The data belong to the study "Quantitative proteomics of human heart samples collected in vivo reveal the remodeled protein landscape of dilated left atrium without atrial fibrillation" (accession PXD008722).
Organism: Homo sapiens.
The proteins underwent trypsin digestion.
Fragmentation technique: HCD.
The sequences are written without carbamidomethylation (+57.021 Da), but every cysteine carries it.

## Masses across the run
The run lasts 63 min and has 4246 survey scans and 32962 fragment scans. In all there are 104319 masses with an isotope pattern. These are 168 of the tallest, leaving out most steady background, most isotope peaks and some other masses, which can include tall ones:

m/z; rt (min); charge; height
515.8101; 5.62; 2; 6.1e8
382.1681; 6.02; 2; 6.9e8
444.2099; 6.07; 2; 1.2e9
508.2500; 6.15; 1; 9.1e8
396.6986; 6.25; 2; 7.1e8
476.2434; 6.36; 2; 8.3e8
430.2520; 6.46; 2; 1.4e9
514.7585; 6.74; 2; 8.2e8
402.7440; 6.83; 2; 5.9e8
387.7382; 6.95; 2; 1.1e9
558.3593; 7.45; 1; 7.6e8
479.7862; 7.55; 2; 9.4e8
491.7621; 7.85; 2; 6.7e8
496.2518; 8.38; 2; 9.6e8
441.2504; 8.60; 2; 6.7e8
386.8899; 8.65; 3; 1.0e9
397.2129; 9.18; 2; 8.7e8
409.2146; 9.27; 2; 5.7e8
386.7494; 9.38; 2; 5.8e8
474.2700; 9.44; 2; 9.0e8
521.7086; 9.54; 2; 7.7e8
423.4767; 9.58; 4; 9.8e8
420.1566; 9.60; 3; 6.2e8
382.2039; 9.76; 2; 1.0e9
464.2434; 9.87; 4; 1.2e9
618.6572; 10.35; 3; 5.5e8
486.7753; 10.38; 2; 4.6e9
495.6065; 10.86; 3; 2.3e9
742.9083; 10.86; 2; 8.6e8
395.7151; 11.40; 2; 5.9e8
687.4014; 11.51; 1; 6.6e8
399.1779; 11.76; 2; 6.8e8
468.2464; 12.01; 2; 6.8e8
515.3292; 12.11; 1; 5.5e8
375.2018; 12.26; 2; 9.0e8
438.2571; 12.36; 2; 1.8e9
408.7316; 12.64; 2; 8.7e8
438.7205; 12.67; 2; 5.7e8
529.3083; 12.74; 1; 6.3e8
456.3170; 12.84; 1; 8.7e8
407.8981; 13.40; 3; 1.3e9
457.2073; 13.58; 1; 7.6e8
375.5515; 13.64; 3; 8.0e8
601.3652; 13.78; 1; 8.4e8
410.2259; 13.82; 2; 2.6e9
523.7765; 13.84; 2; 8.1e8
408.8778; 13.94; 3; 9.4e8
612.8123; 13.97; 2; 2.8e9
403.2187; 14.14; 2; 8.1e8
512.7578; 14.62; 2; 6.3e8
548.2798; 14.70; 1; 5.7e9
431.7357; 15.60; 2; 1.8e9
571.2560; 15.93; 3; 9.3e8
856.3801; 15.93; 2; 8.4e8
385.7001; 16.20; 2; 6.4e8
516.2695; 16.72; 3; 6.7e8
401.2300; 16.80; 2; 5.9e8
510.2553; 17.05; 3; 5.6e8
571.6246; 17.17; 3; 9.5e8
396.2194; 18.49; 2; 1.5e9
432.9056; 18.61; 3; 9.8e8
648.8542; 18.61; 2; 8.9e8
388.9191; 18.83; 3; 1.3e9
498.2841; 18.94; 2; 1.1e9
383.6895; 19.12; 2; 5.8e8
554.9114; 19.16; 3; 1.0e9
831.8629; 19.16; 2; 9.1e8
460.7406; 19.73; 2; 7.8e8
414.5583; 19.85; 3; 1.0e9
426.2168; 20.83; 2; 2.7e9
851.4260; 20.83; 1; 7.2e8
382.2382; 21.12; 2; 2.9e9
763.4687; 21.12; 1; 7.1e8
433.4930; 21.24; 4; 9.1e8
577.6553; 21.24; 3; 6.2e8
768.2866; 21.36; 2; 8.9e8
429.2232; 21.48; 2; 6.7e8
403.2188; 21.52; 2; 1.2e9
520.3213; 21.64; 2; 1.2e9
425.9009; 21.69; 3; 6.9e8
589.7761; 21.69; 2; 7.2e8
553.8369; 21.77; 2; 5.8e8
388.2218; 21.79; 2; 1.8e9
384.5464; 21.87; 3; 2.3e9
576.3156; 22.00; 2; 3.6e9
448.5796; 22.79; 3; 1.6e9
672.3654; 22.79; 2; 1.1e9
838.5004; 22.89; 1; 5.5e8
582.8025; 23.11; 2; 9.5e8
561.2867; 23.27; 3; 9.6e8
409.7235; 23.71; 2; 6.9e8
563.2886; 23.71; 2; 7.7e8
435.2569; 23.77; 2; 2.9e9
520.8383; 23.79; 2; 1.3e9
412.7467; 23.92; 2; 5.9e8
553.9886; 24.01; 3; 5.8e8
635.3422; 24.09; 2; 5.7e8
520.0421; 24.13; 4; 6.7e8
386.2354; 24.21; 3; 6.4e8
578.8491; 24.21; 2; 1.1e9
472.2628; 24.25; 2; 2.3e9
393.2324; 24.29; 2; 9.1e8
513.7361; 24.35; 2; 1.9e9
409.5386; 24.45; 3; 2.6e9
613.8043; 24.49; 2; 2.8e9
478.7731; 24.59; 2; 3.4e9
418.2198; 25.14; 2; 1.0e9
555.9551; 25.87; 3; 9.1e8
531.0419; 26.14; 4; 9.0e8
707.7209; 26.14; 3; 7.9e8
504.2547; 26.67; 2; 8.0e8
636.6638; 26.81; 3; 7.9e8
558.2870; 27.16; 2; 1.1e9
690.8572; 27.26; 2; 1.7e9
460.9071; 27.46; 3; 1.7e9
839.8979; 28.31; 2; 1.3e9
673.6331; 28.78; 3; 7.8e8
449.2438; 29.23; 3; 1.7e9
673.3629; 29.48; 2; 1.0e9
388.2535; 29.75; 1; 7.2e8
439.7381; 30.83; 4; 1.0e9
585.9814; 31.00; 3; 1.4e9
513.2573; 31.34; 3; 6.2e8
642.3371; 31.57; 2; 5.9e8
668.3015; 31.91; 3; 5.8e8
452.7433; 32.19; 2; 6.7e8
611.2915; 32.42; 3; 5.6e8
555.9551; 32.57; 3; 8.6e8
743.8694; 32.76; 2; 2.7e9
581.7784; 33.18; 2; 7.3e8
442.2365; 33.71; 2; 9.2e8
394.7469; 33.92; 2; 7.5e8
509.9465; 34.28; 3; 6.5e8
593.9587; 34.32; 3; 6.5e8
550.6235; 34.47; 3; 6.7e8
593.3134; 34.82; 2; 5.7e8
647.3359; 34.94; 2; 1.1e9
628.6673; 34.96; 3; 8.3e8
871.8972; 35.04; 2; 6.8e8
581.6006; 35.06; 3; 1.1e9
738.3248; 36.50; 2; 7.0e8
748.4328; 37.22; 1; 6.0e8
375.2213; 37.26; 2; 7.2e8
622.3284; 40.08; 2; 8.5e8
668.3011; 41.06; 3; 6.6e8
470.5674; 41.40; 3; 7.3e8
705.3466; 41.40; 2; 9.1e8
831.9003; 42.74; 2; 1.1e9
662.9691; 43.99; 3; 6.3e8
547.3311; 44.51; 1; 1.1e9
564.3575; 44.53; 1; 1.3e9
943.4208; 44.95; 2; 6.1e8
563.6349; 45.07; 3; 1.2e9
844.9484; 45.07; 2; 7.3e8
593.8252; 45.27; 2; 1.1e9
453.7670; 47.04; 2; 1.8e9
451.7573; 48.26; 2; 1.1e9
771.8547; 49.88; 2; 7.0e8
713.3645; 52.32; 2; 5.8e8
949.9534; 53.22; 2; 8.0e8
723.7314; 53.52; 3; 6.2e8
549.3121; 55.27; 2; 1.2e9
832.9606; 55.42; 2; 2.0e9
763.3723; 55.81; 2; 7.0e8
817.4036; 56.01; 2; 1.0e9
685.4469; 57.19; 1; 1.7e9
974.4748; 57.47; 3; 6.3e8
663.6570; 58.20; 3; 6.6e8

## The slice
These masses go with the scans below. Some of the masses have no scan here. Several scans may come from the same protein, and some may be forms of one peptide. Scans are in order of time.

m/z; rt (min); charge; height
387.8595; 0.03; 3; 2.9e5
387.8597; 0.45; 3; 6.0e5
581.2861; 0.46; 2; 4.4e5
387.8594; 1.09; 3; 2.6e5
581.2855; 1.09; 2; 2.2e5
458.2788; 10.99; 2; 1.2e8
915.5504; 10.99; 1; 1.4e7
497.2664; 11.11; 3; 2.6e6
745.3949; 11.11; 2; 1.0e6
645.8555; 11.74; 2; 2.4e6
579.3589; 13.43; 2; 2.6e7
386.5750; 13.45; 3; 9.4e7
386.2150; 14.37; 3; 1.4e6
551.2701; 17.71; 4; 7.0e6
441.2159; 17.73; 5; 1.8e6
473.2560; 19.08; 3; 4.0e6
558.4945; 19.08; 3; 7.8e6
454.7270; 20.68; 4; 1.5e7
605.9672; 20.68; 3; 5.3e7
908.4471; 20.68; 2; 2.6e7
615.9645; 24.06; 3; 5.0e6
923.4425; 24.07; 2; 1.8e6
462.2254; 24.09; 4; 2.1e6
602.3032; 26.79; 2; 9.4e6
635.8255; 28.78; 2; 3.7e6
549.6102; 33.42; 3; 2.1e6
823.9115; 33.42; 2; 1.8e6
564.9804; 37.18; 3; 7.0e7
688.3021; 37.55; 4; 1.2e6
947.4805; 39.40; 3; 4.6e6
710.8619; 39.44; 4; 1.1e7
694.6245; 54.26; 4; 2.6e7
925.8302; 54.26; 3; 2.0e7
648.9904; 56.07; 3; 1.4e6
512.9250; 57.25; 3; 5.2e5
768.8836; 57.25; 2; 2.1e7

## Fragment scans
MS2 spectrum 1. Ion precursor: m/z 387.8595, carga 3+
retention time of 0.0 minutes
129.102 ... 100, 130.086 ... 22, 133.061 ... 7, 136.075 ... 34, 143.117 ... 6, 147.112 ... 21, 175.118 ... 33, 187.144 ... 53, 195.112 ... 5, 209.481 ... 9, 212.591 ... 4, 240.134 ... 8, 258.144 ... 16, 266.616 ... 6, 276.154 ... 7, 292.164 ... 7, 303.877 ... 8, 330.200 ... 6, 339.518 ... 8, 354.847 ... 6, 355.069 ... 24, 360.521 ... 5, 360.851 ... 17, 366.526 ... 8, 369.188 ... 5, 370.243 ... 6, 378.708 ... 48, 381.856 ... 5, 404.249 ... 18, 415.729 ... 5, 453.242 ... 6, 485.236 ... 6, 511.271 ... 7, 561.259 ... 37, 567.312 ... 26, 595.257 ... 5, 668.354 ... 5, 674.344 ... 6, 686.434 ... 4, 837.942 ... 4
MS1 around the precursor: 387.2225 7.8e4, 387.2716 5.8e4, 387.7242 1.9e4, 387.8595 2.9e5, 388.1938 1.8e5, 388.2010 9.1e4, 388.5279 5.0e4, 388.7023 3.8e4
Explained peaks: 147.11 y1, 276.15 y2, 404.25 y3, 567.31 y4, 668.35 y5, 595.26 b5, 129.10 y1-H2O, 130.09 y1-NH3, 258.14 y2-H2O, 366.53 p-CH4SO+++, 381.86 p-H2O+++, 136.08 imm Y
Putative peptide: KM(ox)M(ox)ATYKEK, probability 0.99
Protein: Succinate dehydrogenase [ubiquinone] iron-sulfur subunit, mitochondrial (SDHB, P21912)

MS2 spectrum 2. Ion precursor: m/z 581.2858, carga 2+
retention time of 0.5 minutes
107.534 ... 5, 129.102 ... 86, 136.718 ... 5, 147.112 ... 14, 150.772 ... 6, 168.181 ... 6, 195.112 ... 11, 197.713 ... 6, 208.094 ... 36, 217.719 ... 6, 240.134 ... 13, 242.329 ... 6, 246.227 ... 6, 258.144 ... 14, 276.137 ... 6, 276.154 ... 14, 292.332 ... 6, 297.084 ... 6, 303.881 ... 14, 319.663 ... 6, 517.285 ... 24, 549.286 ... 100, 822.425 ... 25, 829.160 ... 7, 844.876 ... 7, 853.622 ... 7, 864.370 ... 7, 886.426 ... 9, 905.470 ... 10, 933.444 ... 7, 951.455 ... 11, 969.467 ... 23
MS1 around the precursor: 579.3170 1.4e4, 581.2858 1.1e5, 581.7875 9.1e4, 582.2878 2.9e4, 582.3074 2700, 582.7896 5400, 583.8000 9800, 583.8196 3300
Explained peaks: 147.11 y1, 276.15 y2, 276.14 b2, 886.43 b7, 129.10 y1-H2O, 258.14 y2-H2O, 969.47 y8-CH4SO, 951.46 b8-CH4SO, 549.29 p-CH4SO++
Putative peptide: KM(ox)M(ox)ATYKEK, probability 0.90
Protein: Succinate dehydrogenase [ubiquinone] iron-sulfur subunit, mitochondrial (SDHB, P21912)

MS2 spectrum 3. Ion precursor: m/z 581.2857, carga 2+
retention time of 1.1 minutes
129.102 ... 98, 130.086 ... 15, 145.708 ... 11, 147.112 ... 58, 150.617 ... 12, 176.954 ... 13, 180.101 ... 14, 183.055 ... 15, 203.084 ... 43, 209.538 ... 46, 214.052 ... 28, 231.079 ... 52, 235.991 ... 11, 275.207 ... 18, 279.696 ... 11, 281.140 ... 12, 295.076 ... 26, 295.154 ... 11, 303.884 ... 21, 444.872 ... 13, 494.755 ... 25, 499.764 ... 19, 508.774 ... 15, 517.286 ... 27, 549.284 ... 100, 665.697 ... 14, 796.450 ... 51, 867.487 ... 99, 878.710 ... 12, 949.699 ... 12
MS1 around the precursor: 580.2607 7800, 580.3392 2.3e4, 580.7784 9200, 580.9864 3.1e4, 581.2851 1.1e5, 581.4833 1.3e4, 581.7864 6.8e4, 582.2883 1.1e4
Explained peaks: 147.11 y1, 275.21 y2, 796.45 y6, 867.49 y7, 295.08 b2, 129.10 y1-H2O, 130.09 y1-NH3, 231.08 b2-CH4SO, 549.28 p-CH4SO++
Putative peptide: M(ox)M(ox)ATYKEKK, probability 0.99
Protein: Succinate dehydrogenase [ubiquinone] iron-sulfur subunit, mitochondrial (SDHB, P21912)

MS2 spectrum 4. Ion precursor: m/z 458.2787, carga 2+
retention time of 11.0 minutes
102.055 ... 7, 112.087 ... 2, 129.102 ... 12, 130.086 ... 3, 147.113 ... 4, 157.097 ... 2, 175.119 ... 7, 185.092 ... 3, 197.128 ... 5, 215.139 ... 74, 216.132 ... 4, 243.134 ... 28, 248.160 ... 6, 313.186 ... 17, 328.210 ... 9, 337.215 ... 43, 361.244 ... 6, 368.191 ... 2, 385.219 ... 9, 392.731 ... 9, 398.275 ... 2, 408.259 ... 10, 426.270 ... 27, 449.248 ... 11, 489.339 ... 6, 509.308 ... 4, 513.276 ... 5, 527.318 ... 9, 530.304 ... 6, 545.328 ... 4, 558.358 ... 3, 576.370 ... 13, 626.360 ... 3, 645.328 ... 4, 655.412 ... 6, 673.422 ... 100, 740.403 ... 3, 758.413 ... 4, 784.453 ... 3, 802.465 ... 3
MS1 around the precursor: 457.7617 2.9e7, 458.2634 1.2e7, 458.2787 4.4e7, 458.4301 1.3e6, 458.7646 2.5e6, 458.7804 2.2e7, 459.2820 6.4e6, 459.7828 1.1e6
Explained peaks: 147.11 y1, 248.16 y2, 361.24 y3, 489.34 y4, 576.37 y5, 673.42 y6, 337.22 y6++, 802.47 y7, 243.13 b2, 129.10 y1-H2O, 130.09 y1-NH3, 558.36 y5-H2O, 655.41 y6-H2O, 328.21 y6-H2O++, 784.45 y7-H2O, 392.73 y7-H2O++, 215.14 a2, 157.10 internal PS-CO, 185.09 internal PS, 216.13 internal SK, 313.19 internal PSK, 426.27 internal PSKI, 527.32 internal PSKIT, 102.06 imm E
Putative peptide: LEPSKITK, probability 0.99
Protein: ATP synthase F(1) complex subunit alpha, mitochondrial (ATP5F1A, P25705)

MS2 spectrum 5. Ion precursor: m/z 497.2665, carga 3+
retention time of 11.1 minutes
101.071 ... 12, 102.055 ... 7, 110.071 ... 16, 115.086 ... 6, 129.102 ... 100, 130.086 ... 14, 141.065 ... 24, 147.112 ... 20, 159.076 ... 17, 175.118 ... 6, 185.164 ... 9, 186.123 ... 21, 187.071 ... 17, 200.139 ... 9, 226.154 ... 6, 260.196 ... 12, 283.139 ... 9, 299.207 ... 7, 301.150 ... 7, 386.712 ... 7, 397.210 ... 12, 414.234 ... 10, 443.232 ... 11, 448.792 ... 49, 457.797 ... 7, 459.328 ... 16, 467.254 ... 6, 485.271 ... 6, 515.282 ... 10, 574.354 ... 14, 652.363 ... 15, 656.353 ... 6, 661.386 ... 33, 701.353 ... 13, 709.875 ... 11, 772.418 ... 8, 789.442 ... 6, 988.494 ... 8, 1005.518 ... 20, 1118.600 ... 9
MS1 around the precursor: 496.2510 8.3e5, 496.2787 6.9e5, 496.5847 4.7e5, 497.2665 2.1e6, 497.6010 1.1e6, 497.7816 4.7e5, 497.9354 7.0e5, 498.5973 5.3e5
Explained peaks: 147.11 y1, 260.20 y2, 459.33 y4, 574.35 y5, 661.39 y6, 789.44 y7, 1005.52 y9, 1118.60 y10, 652.36 y12++, 709.88 y13++, 187.07 b2, 485.27 b5, 129.10 y1-H2O, 130.09 y1-NH3, 772.42 y7-NH3, 386.71 y7-NH3++, 988.49 y9-NH3, 159.08 a2, 186.12 internal GK, 200.14 internal AK, 299.21 internal GKI, 301.15 internal DGK, 414.23 internal DGKI, 101.07 imm Q, 102.06 imm E
Putative peptide: ADGKISEQSDAKLK, probability 0.99
Protein: ATP synthase F(1) complex subunit alpha, mitochondrial (ATP5F1A, P25705)

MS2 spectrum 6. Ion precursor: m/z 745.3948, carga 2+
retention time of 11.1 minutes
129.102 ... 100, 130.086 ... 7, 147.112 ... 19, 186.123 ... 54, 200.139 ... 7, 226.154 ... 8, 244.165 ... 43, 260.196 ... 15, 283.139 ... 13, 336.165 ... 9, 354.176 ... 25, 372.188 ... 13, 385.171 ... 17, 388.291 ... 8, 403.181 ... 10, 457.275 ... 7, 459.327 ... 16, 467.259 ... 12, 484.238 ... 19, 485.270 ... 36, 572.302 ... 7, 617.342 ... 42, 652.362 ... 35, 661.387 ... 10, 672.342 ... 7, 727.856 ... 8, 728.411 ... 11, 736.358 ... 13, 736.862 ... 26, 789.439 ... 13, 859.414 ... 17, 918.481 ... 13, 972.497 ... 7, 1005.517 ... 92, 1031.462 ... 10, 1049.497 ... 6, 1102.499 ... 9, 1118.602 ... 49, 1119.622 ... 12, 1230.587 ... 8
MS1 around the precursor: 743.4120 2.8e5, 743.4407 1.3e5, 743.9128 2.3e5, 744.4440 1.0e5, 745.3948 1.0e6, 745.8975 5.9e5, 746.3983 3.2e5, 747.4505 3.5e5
Same neutral mass as scan 5, at another charge and at about the same time. Shared peaks include that scan's y1, y2, y4, y6, y7, y9, y10 and y12++.
Explained peaks: 147.11 y1, 260.20 y2, 388.29 y3, 459.33 y4, 661.39 y6, 789.44 y7, 918.48 y8, 1005.52 y9, 1118.60 y10, 652.36 y12++, 372.19 b4, 485.27 b5, 572.30 b6, 1031.46 b10, 1102.50 b11, 1230.59 b12, 672.34 b13++, 129.10 y1-H2O, 130.09 y1-NH3, 354.18 b4-H2O, 467.26 b5-H2O, 457.28 a5, 186.12 internal GK, 200.14 internal AK
Putative peptide: ADGKISEQSDAKLK, probability 0.99
Protein: ATP synthase F(1) complex subunit alpha, mitochondrial (ATP5F1A, P25705)

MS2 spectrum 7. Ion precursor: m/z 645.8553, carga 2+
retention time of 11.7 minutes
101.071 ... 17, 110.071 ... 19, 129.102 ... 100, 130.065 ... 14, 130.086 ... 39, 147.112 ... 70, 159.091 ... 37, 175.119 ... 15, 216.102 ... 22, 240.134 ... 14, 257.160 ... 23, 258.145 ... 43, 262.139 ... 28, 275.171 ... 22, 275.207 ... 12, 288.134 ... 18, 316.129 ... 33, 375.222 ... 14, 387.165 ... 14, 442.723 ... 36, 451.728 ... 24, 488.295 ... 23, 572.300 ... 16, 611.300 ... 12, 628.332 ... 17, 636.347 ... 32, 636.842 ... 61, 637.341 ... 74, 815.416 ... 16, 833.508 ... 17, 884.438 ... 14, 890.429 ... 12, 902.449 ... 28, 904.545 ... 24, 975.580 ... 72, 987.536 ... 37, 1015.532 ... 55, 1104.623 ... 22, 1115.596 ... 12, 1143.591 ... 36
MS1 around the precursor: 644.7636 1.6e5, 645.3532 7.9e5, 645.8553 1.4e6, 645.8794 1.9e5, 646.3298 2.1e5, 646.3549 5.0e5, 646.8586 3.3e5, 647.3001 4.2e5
Explained peaks: 147.11 y1, 275.21 y2, 833.51 y7, 904.55 y8, 975.58 y9, 488.30 y9++, 1104.62 y10, 316.13 b2, 387.17 b3, 129.10 y1-H2O, 130.09 y1-NH3, 288.13 a2, 637.34 p-NH3++, 240.13 internal KE-H2O, 258.15 internal KE, 159.09 imm W
Putative peptide: WEAASKETIKK, probability 0.99
Protein: E3 ubiquitin-protein ligase parkin (PRKN, O60260)

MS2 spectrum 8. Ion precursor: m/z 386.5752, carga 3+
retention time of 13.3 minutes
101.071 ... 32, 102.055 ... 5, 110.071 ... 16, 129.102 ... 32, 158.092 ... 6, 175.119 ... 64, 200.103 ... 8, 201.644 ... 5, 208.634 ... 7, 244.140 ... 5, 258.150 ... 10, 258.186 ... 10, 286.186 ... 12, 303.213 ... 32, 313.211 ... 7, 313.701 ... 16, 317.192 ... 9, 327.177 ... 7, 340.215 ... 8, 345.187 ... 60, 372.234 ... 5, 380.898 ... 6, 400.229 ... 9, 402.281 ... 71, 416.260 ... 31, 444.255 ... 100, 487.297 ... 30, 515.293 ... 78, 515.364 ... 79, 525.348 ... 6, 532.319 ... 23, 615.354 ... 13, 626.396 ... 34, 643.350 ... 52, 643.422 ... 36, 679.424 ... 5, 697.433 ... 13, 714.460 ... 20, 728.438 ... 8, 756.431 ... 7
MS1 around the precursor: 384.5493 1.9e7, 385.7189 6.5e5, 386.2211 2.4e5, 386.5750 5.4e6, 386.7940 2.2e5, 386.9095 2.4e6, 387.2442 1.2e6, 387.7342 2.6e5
Explained peaks: 175.12 y1, 303.21 y2, 402.28 y3, 201.64 y3++, 515.36 y4, 258.19 y4++, 643.42 y5, 714.46 y6, 244.14 b2, 345.19 b3, 444.26 b4, 515.29 b5, 258.15 b5++, 643.35 b6, 756.43 b7, 158.09 y1-NH3, 286.19 y2-NH3, 626.40 y5-NH3, 313.70 y5-NH3++, 697.43 y6-NH3, 327.18 b3-H2O, 317.19 a3, 416.26 a4, 487.30 a5, 615.35 a6, 728.44 a7, 380.90 p-NH3+++, 200.10 internal AQ, 101.07 imm Q
Putative peptide: RSTVAQLVKR, probability 0.99
Protein: ATP synthase F(1) complex subunit alpha, mitochondrial (ATP5F1A, P25705)

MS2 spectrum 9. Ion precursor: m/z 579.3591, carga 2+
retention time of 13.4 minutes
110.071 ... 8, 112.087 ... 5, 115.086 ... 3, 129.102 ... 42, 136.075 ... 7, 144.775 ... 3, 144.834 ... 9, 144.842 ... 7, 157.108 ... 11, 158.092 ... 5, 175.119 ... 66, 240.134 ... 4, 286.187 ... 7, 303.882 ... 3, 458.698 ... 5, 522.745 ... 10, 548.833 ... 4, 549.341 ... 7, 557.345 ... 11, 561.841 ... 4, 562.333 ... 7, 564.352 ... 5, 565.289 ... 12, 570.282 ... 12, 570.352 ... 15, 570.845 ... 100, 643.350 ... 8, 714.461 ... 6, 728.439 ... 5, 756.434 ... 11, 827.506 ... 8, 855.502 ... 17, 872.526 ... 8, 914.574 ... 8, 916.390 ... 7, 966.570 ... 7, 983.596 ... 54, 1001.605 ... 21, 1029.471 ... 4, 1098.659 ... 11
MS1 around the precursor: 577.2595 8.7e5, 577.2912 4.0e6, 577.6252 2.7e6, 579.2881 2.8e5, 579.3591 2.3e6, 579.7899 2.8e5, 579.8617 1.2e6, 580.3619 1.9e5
The same neutral mass as scan 8, at another charge and at about the same time. The peaks in common include that scan's b6, b7, y1 and y6.
Explained peaks: 175.12 y1, 714.46 y6, 914.57 y8, 1001.61 y9, 643.35 b6, 756.43 b7, 855.50 b8, 983.60 b9, 157.11 y1-H2O, 158.09 y1-NH3, 286.19 y2-NH3, 966.57 b9-NH3, 728.44 a7, 827.51 a8, 570.35 p-H2O++, 570.85 p-NH3++, 112.09 imm R-NH3
Putative peptide: RSTVAQLVKR, probability 0.99
Protein: ATP synthase F(1) complex subunit alpha, mitochondrial (ATP5F1A, P25705)

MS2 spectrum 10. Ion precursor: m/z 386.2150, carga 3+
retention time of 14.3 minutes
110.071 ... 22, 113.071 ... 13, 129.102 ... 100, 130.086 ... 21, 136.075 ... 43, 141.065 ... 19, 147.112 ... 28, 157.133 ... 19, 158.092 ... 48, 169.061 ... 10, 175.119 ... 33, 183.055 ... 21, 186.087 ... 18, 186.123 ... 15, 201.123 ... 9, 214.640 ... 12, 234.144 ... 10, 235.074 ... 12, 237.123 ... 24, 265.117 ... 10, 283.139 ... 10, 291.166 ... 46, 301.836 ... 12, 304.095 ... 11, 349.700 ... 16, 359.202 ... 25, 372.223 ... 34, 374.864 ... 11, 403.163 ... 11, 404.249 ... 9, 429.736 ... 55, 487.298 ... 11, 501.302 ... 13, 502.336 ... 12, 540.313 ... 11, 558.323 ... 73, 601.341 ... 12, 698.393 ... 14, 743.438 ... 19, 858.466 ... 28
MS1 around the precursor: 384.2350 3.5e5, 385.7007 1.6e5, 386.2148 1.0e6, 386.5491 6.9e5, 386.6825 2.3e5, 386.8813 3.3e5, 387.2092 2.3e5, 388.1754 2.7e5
Explained peaks: 147.11 y1, 234.14 y2, 291.17 y3, 404.25 y4, 501.30 y5, 558.32 y6, 743.44 y8, 372.22 y8++, 858.47 y9, 429.74 y9++, 186.09 b2, 129.10 y1-H2O, 130.09 y1-NH3, 540.31 y6-H2O, 169.06 b2-NH3, 158.09 a2, 186.12 internal GK
Putative peptide: NAIDGKGPIGSK, probability 0.99
Protein: ATP synthase F(1) complex subunit alpha, mitochondrial (ATP5F1A, P25705)

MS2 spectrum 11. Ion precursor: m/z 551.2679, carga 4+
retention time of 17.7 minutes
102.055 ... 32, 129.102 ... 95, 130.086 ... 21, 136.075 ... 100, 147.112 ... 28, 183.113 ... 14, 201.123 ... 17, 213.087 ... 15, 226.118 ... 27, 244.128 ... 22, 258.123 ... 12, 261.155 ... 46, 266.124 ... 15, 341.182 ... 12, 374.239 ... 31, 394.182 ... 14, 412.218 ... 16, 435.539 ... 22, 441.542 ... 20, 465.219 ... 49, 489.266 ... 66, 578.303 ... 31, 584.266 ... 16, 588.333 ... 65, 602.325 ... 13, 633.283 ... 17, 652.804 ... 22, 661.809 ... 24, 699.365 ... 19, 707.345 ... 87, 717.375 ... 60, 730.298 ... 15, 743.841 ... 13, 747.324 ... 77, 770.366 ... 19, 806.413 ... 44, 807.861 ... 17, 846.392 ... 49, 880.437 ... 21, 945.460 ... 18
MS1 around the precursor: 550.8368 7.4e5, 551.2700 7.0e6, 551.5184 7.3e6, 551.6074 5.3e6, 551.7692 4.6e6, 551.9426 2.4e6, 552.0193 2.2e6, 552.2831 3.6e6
Explained peaks: 147.11 y1, 261.16 y2, 374.24 y3, 489.27 y4, 588.33 y5, 717.38 y6, 880.44 y7, 465.22 y11+++, 213.09 b2, 341.18 b3, 412.22 b4, 584.27 b6, 661.81 b12++, 441.54 b12+++, 807.86 b14++, 129.10 y1-H2O, 130.09 y1-NH3, 244.13 y2-NH3, 699.37 y6-H2O, 226.12 b5-H2O++, 652.80 b12-H2O++, 102.06 imm E, 136.08 imm Y
Putative peptide: PDKAGDKPHM(ox)QTYEVDLNK, probability 0.95
Protein: Succinate dehydrogenase [ubiquinone] iron-sulfur subunit, mitochondrial (SDHB, P21912)

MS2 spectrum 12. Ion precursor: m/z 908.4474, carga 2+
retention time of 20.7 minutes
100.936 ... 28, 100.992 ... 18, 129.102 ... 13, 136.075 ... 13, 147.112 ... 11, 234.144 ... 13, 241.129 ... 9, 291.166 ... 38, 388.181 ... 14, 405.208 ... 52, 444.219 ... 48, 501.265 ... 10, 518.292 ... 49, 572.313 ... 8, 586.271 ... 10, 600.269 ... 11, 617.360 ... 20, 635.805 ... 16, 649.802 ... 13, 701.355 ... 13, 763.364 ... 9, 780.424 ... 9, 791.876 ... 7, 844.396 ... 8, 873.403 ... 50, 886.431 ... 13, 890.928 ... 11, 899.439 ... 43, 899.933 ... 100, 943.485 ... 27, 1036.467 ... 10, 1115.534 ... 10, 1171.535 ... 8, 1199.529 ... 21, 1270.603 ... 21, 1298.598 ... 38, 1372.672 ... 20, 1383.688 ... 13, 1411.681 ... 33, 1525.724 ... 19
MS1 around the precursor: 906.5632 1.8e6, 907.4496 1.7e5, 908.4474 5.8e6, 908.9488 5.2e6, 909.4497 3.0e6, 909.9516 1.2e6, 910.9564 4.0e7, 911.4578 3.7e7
Explained peaks: 147.11 y1, 234.14 y2, 291.17 y3, 405.21 y4, 518.29 y5, 617.36 y6, 780.42 y7, 943.49 y8, 1115.53 y10, 1372.67 y12, 444.22 b4, 572.31 b5, 701.36 b6, 873.40 b8, 1036.47 b9, 1199.53 b10, 600.27 b10++, 1298.60 b11, 649.80 b11++, 1411.68 b12, 1525.72 b13, 763.36 b13++, 791.88 b14++, 129.10 y1-H2O, 388.18 y4-NH3, 501.27 y5-NH3, 241.13 b2-NH3, 1171.54 a10, 1270.60 a11, 1383.69 a12, 899.44 p-H2O++, 899.93 p-NH3++, 136.08 imm Y
Putative peptide: TRADKEGDYYVLNGSK, probability 0.99
Protein: Short/branched chain specific acyl-CoA dehydrogenase, mitochondrial (ACADSB, P45954)

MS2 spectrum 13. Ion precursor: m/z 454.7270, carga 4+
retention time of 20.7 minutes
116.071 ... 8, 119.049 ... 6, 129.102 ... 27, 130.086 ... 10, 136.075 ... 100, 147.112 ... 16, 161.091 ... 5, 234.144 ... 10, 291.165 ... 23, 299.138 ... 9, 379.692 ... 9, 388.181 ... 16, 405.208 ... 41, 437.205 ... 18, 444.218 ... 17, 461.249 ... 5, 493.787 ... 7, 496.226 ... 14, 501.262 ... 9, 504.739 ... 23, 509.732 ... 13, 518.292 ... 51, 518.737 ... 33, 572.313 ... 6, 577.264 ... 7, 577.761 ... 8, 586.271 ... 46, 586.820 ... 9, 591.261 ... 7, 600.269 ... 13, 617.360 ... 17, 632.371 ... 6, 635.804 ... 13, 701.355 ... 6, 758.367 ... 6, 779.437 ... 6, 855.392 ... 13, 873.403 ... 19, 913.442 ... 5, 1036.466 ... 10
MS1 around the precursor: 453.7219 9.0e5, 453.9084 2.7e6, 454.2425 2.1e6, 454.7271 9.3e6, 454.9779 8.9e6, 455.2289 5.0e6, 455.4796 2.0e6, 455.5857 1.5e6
The same neutral mass as scan 12, in a different charge state and at about the same time. Shared peaks include that scan's b9, b10++, y1, y2, y3, y4, y5 and y6.
Explained peaks: 147.11 y1, 234.14 y2, 291.17 y3, 405.21 y4, 518.29 y5, 617.36 y6, 444.22 b4, 572.31 b5, 701.36 b6, 379.69 b7++, 873.40 b8, 437.21 b8++, 1036.47 b9, 518.74 b9++, 600.27 b10++, 129.10 y1-H2O, 130.09 y1-NH3, 388.18 y4-NH3, 501.26 y5-NH3, 855.39 b8-H2O, 509.73 b9-H2O++, 591.26 b10-H2O++, 136.08 imm Y
Putative peptide: TRADKEGDYYVLNGSK, probability 0.99
Protein: Short/branched chain specific acyl-CoA dehydrogenase, mitochondrial (ACADSB, P45954)

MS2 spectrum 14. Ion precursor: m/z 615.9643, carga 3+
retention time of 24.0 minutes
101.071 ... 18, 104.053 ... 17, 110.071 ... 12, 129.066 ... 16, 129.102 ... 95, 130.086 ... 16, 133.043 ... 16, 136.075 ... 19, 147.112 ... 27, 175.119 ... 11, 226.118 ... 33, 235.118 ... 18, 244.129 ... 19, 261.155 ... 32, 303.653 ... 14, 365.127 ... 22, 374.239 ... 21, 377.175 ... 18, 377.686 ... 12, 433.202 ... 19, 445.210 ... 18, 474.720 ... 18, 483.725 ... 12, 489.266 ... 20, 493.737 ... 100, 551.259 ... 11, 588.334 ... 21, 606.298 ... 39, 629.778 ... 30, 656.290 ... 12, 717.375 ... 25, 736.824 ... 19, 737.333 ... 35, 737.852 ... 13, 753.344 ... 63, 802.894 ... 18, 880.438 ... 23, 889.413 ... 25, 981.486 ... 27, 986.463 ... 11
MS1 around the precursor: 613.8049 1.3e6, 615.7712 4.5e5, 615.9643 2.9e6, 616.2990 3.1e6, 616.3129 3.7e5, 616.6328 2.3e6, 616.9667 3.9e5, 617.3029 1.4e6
Against scan 11, the neutral mass is about 356.17 Da lighter. The peaks in common include scan 11's y1, y2, y3, y4, y5, y6 and y7. Shifted by that mass, divided by the ion's charge: that scan's b12++ to 483.73 (b9++ here), b14++ to 629.78 (b11++ here).
Explained peaks: 147.11 y1, 261.16 y2, 374.24 y3, 489.27 y4, 588.33 y5, 717.38 y6, 880.44 y7, 981.49 y8, 737.85 y12++, 129.07 b2, 606.30 b6, 303.65 b6++, 737.33 b7, 433.20 b8++, 483.73 b9++, 629.78 b11++, 736.82 b13++, 129.10 y1-H2O, 130.09 y1-NH3, 244.13 y2-NH3, 226.12 b5-H2O++, 474.72 b9-H2O++, 101.07 a2, 235.12 internal PH, 104.05 imm M, 110.07 imm H, 136.08 imm Y
Putative peptide: AGDKPHMQTYEVDLNK, probability 0.99
Protein: Succinate dehydrogenase [ubiquinone] iron-sulfur subunit, mitochondrial (SDHB, P21912)

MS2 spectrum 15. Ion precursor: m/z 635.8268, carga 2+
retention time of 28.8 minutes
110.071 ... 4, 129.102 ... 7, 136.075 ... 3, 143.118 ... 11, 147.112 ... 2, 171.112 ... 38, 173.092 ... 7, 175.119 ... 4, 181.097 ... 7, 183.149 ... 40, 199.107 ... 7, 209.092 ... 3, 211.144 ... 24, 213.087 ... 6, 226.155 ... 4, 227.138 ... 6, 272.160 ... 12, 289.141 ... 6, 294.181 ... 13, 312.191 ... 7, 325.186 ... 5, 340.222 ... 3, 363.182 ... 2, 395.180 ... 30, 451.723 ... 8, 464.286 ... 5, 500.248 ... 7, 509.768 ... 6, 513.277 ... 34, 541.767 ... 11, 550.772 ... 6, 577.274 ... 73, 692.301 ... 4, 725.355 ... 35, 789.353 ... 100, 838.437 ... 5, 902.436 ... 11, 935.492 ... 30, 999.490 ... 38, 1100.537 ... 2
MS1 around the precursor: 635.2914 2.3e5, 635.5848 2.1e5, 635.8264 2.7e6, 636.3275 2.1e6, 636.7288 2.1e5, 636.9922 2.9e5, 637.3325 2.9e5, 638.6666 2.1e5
Explained peaks: 175.12 y1, 577.27 y5, 692.30 y6, 789.35 y7, 395.18 y7++, 902.44 y8, 451.72 y8++, 999.49 y9, 500.25 y9++, 1100.54 y10, 550.77 y10++, 171.11 b2, 272.16 b3, 513.28 y5-CH4SO, 725.36 y7-CH4SO, 363.18 y7-CH4SO++, 838.44 y8-CH4SO, 935.49 y9-CH4SO, 541.77 y10-H2O++, 464.29 b5-H2O, 143.12 a2, 173.09 internal AT, 181.10 internal TP-H2O, 183.15 internal PL-CO, 199.11 internal TP, 211.14 internal PL, 213.09 internal PD, 294.18 internal TPL-H2O, 312.19 internal TPL
Putative peptide: VATPLPDPM(ox)ASR, probability 0.99
Protein: Desmoglein-2 (DSG2, Q14126)

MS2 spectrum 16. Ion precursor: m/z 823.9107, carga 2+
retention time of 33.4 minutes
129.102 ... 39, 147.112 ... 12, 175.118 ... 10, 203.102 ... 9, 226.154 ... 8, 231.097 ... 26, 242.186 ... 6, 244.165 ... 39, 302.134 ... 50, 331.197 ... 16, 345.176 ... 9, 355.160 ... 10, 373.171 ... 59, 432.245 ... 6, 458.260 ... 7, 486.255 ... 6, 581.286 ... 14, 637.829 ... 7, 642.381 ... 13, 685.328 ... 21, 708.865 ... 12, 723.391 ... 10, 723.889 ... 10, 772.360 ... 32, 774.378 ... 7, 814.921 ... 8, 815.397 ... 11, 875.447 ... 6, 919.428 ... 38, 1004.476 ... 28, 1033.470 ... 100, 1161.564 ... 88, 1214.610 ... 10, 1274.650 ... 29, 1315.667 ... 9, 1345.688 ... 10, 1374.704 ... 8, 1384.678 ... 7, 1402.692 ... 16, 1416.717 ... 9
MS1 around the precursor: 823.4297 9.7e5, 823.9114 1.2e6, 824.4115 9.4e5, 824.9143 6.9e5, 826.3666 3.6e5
Explained peaks: 175.12 y1, 685.33 y5, 772.36 y6, 919.43 y7, 1033.47 y8, 1161.56 y9, 581.29 y9++, 1274.65 y10, 637.83 y10++, 1345.69 y11, 1416.72 y12, 708.87 y12++, 231.10 b2, 302.13 b3, 373.17 b4, 486.26 b5, 355.16 b4-H2O, 203.10 a2, 345.18 a4, 458.26 a5, 815.40 p-NH3++, 242.19 internal IK
Putative peptide: TEAAIKNFSPYYSR, probability 0.99
Protein: Protein Niban 1 (NIBAN1, Q9BZQ8)

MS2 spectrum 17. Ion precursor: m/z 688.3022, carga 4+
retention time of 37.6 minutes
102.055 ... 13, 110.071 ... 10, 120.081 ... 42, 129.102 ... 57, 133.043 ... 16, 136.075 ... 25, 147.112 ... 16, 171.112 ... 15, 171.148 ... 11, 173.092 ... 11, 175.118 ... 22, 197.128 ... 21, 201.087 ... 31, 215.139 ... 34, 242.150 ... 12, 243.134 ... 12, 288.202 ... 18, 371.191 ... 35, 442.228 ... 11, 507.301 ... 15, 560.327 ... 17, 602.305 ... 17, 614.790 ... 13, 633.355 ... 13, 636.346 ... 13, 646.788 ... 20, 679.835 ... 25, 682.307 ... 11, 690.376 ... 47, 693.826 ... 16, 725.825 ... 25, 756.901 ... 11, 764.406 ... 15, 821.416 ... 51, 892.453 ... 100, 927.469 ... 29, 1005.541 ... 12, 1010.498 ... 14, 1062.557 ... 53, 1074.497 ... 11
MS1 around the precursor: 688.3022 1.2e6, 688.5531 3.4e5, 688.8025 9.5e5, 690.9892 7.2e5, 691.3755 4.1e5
Explained peaks: 175.12 y1, 507.30 y4, 636.35 y5, 764.41 y6, 927.47 y7, 1074.50 y8, 646.79 y10++, 682.31 y11++, 725.83 y12++, 243.13 b2, 1010.50 y8-CH4SO, 614.79 y10-CH4SO++, 693.83 y12-CH4SO++, 102.06 a1, 215.14 a2, 120.08 imm F, 133.04 imm C(cam), 136.08 imm Y
Putative peptide: ELFYKADGESCSASMM(ox)YQEGKFR, probability 0.80; ELFYKADGESCSASM(ox)MYQEGKFR, probability 0.10
Same sequence; the site is what is uncertain.
Protein: Antithrombin-III (SERPINC1, P01008)

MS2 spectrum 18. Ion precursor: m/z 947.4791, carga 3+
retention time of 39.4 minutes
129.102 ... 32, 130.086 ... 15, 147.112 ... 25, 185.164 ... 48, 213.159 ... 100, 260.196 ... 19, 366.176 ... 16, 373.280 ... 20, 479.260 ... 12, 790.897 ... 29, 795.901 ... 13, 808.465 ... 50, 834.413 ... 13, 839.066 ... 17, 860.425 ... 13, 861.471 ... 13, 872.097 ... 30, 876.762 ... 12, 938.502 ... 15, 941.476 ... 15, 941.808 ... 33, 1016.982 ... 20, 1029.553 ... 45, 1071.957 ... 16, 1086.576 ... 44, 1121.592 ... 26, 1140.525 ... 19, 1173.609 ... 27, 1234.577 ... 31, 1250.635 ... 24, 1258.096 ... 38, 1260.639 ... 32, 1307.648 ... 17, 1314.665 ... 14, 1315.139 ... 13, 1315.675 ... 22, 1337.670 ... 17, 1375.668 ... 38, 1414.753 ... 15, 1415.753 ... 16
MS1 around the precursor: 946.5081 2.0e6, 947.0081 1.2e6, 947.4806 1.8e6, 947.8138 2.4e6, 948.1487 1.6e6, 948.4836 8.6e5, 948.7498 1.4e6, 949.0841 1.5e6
Explained peaks: 147.11 y1, 260.20 y2, 373.28 y3, 861.47 y8, 1029.55 y10, 1086.58 y11, 1173.61 y12, 1260.64 y13, 1375.67 y14, 795.90 y16++, 860.43 y17++, 1016.98 y20++, 1258.10 y24++, 839.07 y24+++, 876.76 y25+++, 213.16 b2, 808.47 b7, 1121.59 b10, 1250.64 b11, 1337.67 b12, 790.90 b14++, 834.41 b15++, 1234.58 b24++, 129.10 y1-H2O, 130.09 y1-NH3, 185.16 a2, 941.48 p-H2O+++, 941.81 p-NH3+++
Putative peptide: LVIPNRDPTDESKDSSGPANSTADLLK, probability 0.99
Protein: Tensin-1 (TNS1, Q9HBL0)

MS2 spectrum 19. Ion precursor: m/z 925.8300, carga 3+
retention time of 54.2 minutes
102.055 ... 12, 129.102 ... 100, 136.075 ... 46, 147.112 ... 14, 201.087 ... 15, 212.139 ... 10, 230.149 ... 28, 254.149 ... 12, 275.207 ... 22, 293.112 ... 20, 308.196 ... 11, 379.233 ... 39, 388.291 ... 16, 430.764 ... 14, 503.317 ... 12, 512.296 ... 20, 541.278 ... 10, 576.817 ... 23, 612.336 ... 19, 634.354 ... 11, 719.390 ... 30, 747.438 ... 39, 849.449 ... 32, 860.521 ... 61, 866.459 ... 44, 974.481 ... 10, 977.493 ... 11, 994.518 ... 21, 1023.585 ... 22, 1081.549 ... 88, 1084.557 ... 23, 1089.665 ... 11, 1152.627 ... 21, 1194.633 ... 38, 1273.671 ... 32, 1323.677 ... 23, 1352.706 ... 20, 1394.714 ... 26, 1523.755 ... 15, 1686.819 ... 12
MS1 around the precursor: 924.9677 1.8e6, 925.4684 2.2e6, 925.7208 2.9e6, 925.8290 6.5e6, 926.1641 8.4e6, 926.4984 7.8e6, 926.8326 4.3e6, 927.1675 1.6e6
Explained peaks: 147.11 y1, 275.21 y2, 388.29 y3, 503.32 y4, 719.39 y6, 866.46 y7, 994.52 y8, 1081.55 y9, 541.28 y9++, 1194.63 y10, 1323.68 y11, 1394.71 y12, 1523.76 y13, 1686.82 y14, 1084.56 y19++, 1273.67 y23++, 849.45 y23+++, 230.15 b2, 1089.67 b11, 129.10 y1-H2O, 977.49 y8-NH3, 212.14 b2-H2O, 201.09 internal EA, 293.11 internal YE, 308.20 internal PPL, 379.23 internal PPLA, 102.06 imm E, 136.08 imm Y
Putative peptide: TKPPLAPGTILYEAELSQFSEDIKK, probability 0.99
Protein: Protein Niban 1 (NIBAN1, Q9BZQ8)

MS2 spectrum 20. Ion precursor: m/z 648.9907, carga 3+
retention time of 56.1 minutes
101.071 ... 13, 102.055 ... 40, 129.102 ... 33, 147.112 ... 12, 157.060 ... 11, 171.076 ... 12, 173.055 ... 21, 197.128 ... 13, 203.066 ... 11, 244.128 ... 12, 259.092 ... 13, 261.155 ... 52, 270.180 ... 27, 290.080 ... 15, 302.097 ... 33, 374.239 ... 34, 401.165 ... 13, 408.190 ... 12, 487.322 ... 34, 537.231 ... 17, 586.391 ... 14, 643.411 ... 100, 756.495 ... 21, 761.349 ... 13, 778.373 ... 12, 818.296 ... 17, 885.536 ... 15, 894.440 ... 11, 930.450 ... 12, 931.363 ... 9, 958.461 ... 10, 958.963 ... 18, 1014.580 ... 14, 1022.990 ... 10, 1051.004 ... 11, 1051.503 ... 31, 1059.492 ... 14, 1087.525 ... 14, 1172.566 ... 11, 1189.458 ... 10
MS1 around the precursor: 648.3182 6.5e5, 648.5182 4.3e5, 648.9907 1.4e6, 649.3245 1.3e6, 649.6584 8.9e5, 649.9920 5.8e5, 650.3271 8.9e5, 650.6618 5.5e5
Explained peaks: 147.11 y1, 261.16 y2, 374.24 y3, 487.32 y4, 586.39 y5, 643.41 y6, 756.50 y7, 885.54 y8, 1014.58 y9, 173.06 b2, 302.10 b3, 401.17 b4, 818.30 b7, 1189.46 b10, 129.10 y1-H2O, 244.13 y2-NH3, 259.09 internal EE, 270.18 internal LGV, 290.08 internal CE, 101.07 imm Q, 102.06 imm E
Putative peptide: GDEVQCEIEELGVIINK, probability 0.99
Protein: Oxaloacetate tautomerase FAHD2B, mitochondrial (FAHD2B, Q6P2I3) (or a close relative)

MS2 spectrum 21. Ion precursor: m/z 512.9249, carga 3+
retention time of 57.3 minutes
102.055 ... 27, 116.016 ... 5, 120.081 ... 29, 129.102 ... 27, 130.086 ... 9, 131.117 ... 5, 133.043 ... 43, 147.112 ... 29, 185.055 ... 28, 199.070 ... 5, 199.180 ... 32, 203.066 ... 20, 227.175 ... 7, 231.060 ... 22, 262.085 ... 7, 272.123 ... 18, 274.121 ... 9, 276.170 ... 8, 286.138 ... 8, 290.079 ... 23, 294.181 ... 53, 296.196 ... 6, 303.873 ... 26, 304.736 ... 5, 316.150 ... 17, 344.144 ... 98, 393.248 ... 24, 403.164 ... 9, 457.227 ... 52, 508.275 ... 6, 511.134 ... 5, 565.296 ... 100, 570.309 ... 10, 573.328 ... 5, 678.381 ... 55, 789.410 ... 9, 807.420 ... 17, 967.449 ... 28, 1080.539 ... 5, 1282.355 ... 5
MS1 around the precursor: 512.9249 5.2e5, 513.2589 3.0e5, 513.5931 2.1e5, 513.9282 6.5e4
Explained peaks: 147.11 y1, 294.18 y2, 393.25 y3, 508.28 y4, 565.30 y5, 678.38 y6, 807.42 y7, 967.45 y8, 1080.54 y9, 231.06 b2, 344.14 b3, 457.23 b4, 570.31 b5, 129.10 y1-H2O, 130.09 y1-NH3, 276.17 y2-H2O, 789.41 y7-H2O, 203.07 a2, 316.15 a3, 199.18 internal II-CO, 227.18 internal II, 262.09 internal CE-CO, 272.12 internal GDV, 274.12 internal IC, 286.14 internal IGD, 290.08 internal CE, 403.16 internal ICE, 102.06 imm E, 120.08 imm F, 133.04 imm C(cam)
Putative peptide: DDIIICEIGDVFK, probability 0.99
Protein: Sorting and assembly machinery component 50 homolog (SAMM50, Q9Y512)

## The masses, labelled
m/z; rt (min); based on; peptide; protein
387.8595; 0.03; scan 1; KM(ox)M(ox)ATYKEK; SDHB
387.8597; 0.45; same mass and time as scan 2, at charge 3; KM(ox)M(ox)ATYKEK; SDHB
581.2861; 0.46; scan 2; KM(ox)M(ox)ATYKEK; SDHB
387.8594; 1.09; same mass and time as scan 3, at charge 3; M(ox)M(ox)ATYKEKK; SDHB
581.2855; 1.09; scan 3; M(ox)M(ox)ATYKEKK; SDHB
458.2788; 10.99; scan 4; LEPSKITK; ATP5F1A
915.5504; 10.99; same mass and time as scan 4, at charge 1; LEPSKITK; ATP5F1A
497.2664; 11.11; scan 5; ADGKISEQSDAKLK; ATP5F1A
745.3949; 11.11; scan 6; ADGKISEQSDAKLK; ATP5F1A
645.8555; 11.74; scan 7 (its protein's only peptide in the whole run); WEAASKETIKK; PRKN (rests on one peptide)
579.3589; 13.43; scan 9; RSTVAQLVKR; ATP5F1A
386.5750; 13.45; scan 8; RSTVAQLVKR; ATP5F1A
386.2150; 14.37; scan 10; NAIDGKGPIGSK; ATP5F1A
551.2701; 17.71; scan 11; PDKAGDKPHM(ox)QTYEVDLNK; SDHB
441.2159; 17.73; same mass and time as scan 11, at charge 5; PDKAGDKPHM(ox)QTYEVDLNK; SDHB
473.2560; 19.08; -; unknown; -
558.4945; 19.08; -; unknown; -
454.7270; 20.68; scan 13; TRADKEGDYYVLNGSK; ACADSB
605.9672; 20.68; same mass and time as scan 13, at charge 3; TRADKEGDYYVLNGSK; ACADSB
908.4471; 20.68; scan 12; TRADKEGDYYVLNGSK; ACADSB
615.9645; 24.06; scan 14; AGDKPHMQTYEVDLNK; SDHB
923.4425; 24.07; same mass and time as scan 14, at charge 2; AGDKPHMQTYEVDLNK; SDHB
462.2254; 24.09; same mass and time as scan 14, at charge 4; AGDKPHMQTYEVDLNK; SDHB
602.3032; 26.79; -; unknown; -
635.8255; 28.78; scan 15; VATPLPDPM(ox)ASR; DSG2
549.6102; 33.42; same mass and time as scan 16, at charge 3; TEAAIKNFSPYYSR; NIBAN1
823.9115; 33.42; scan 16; TEAAIKNFSPYYSR; NIBAN1
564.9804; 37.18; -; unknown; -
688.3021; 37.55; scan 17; ELFYKADGESCSASMM(ox)YQEGKFR (site uncertain); SERPINC1
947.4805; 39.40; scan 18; LVIPNRDPTDESKDSSGPANSTADLLK; TNS1
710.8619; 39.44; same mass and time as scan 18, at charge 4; LVIPNRDPTDESKDSSGPANSTADLLK; TNS1
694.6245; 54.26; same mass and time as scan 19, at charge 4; TKPPLAPGTILYEAELSQFSEDIKK; NIBAN1
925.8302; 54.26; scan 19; TKPPLAPGTILYEAELSQFSEDIKK; NIBAN1
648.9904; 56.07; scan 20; GDEVQCEIEELGVIINK; FAHD2B (or a close relative)
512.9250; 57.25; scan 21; DDIIICEIGDVFK; SAMM50
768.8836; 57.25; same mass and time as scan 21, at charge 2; DDIIICEIGDVFK; SAMM50

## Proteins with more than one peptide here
- Scans 1, 2, 3, 11 and 14: 4 peptides of Succinate dehydrogenase [ubiquinone] iron-sulfur subunit, mitochondrial (SDHB, P21912). These scans cover residues 49-67 and 268-277 of its 280 residues.
- Scans 4, 5, 6, 8, 9 and 10: 4 peptides of ATP synthase F(1) complex subunit alpha, mitochondrial (ATP5F1A, P25705). These scans cover residues 156-167, 253-262, 499-506 and 528-541 of its 553 residues.
- Scans 16 and 19: 2 peptides of Protein Niban 1 (NIBAN1, Q9BZQ8). These scans cover residues 21-34 and 61-85 of its 928 residues.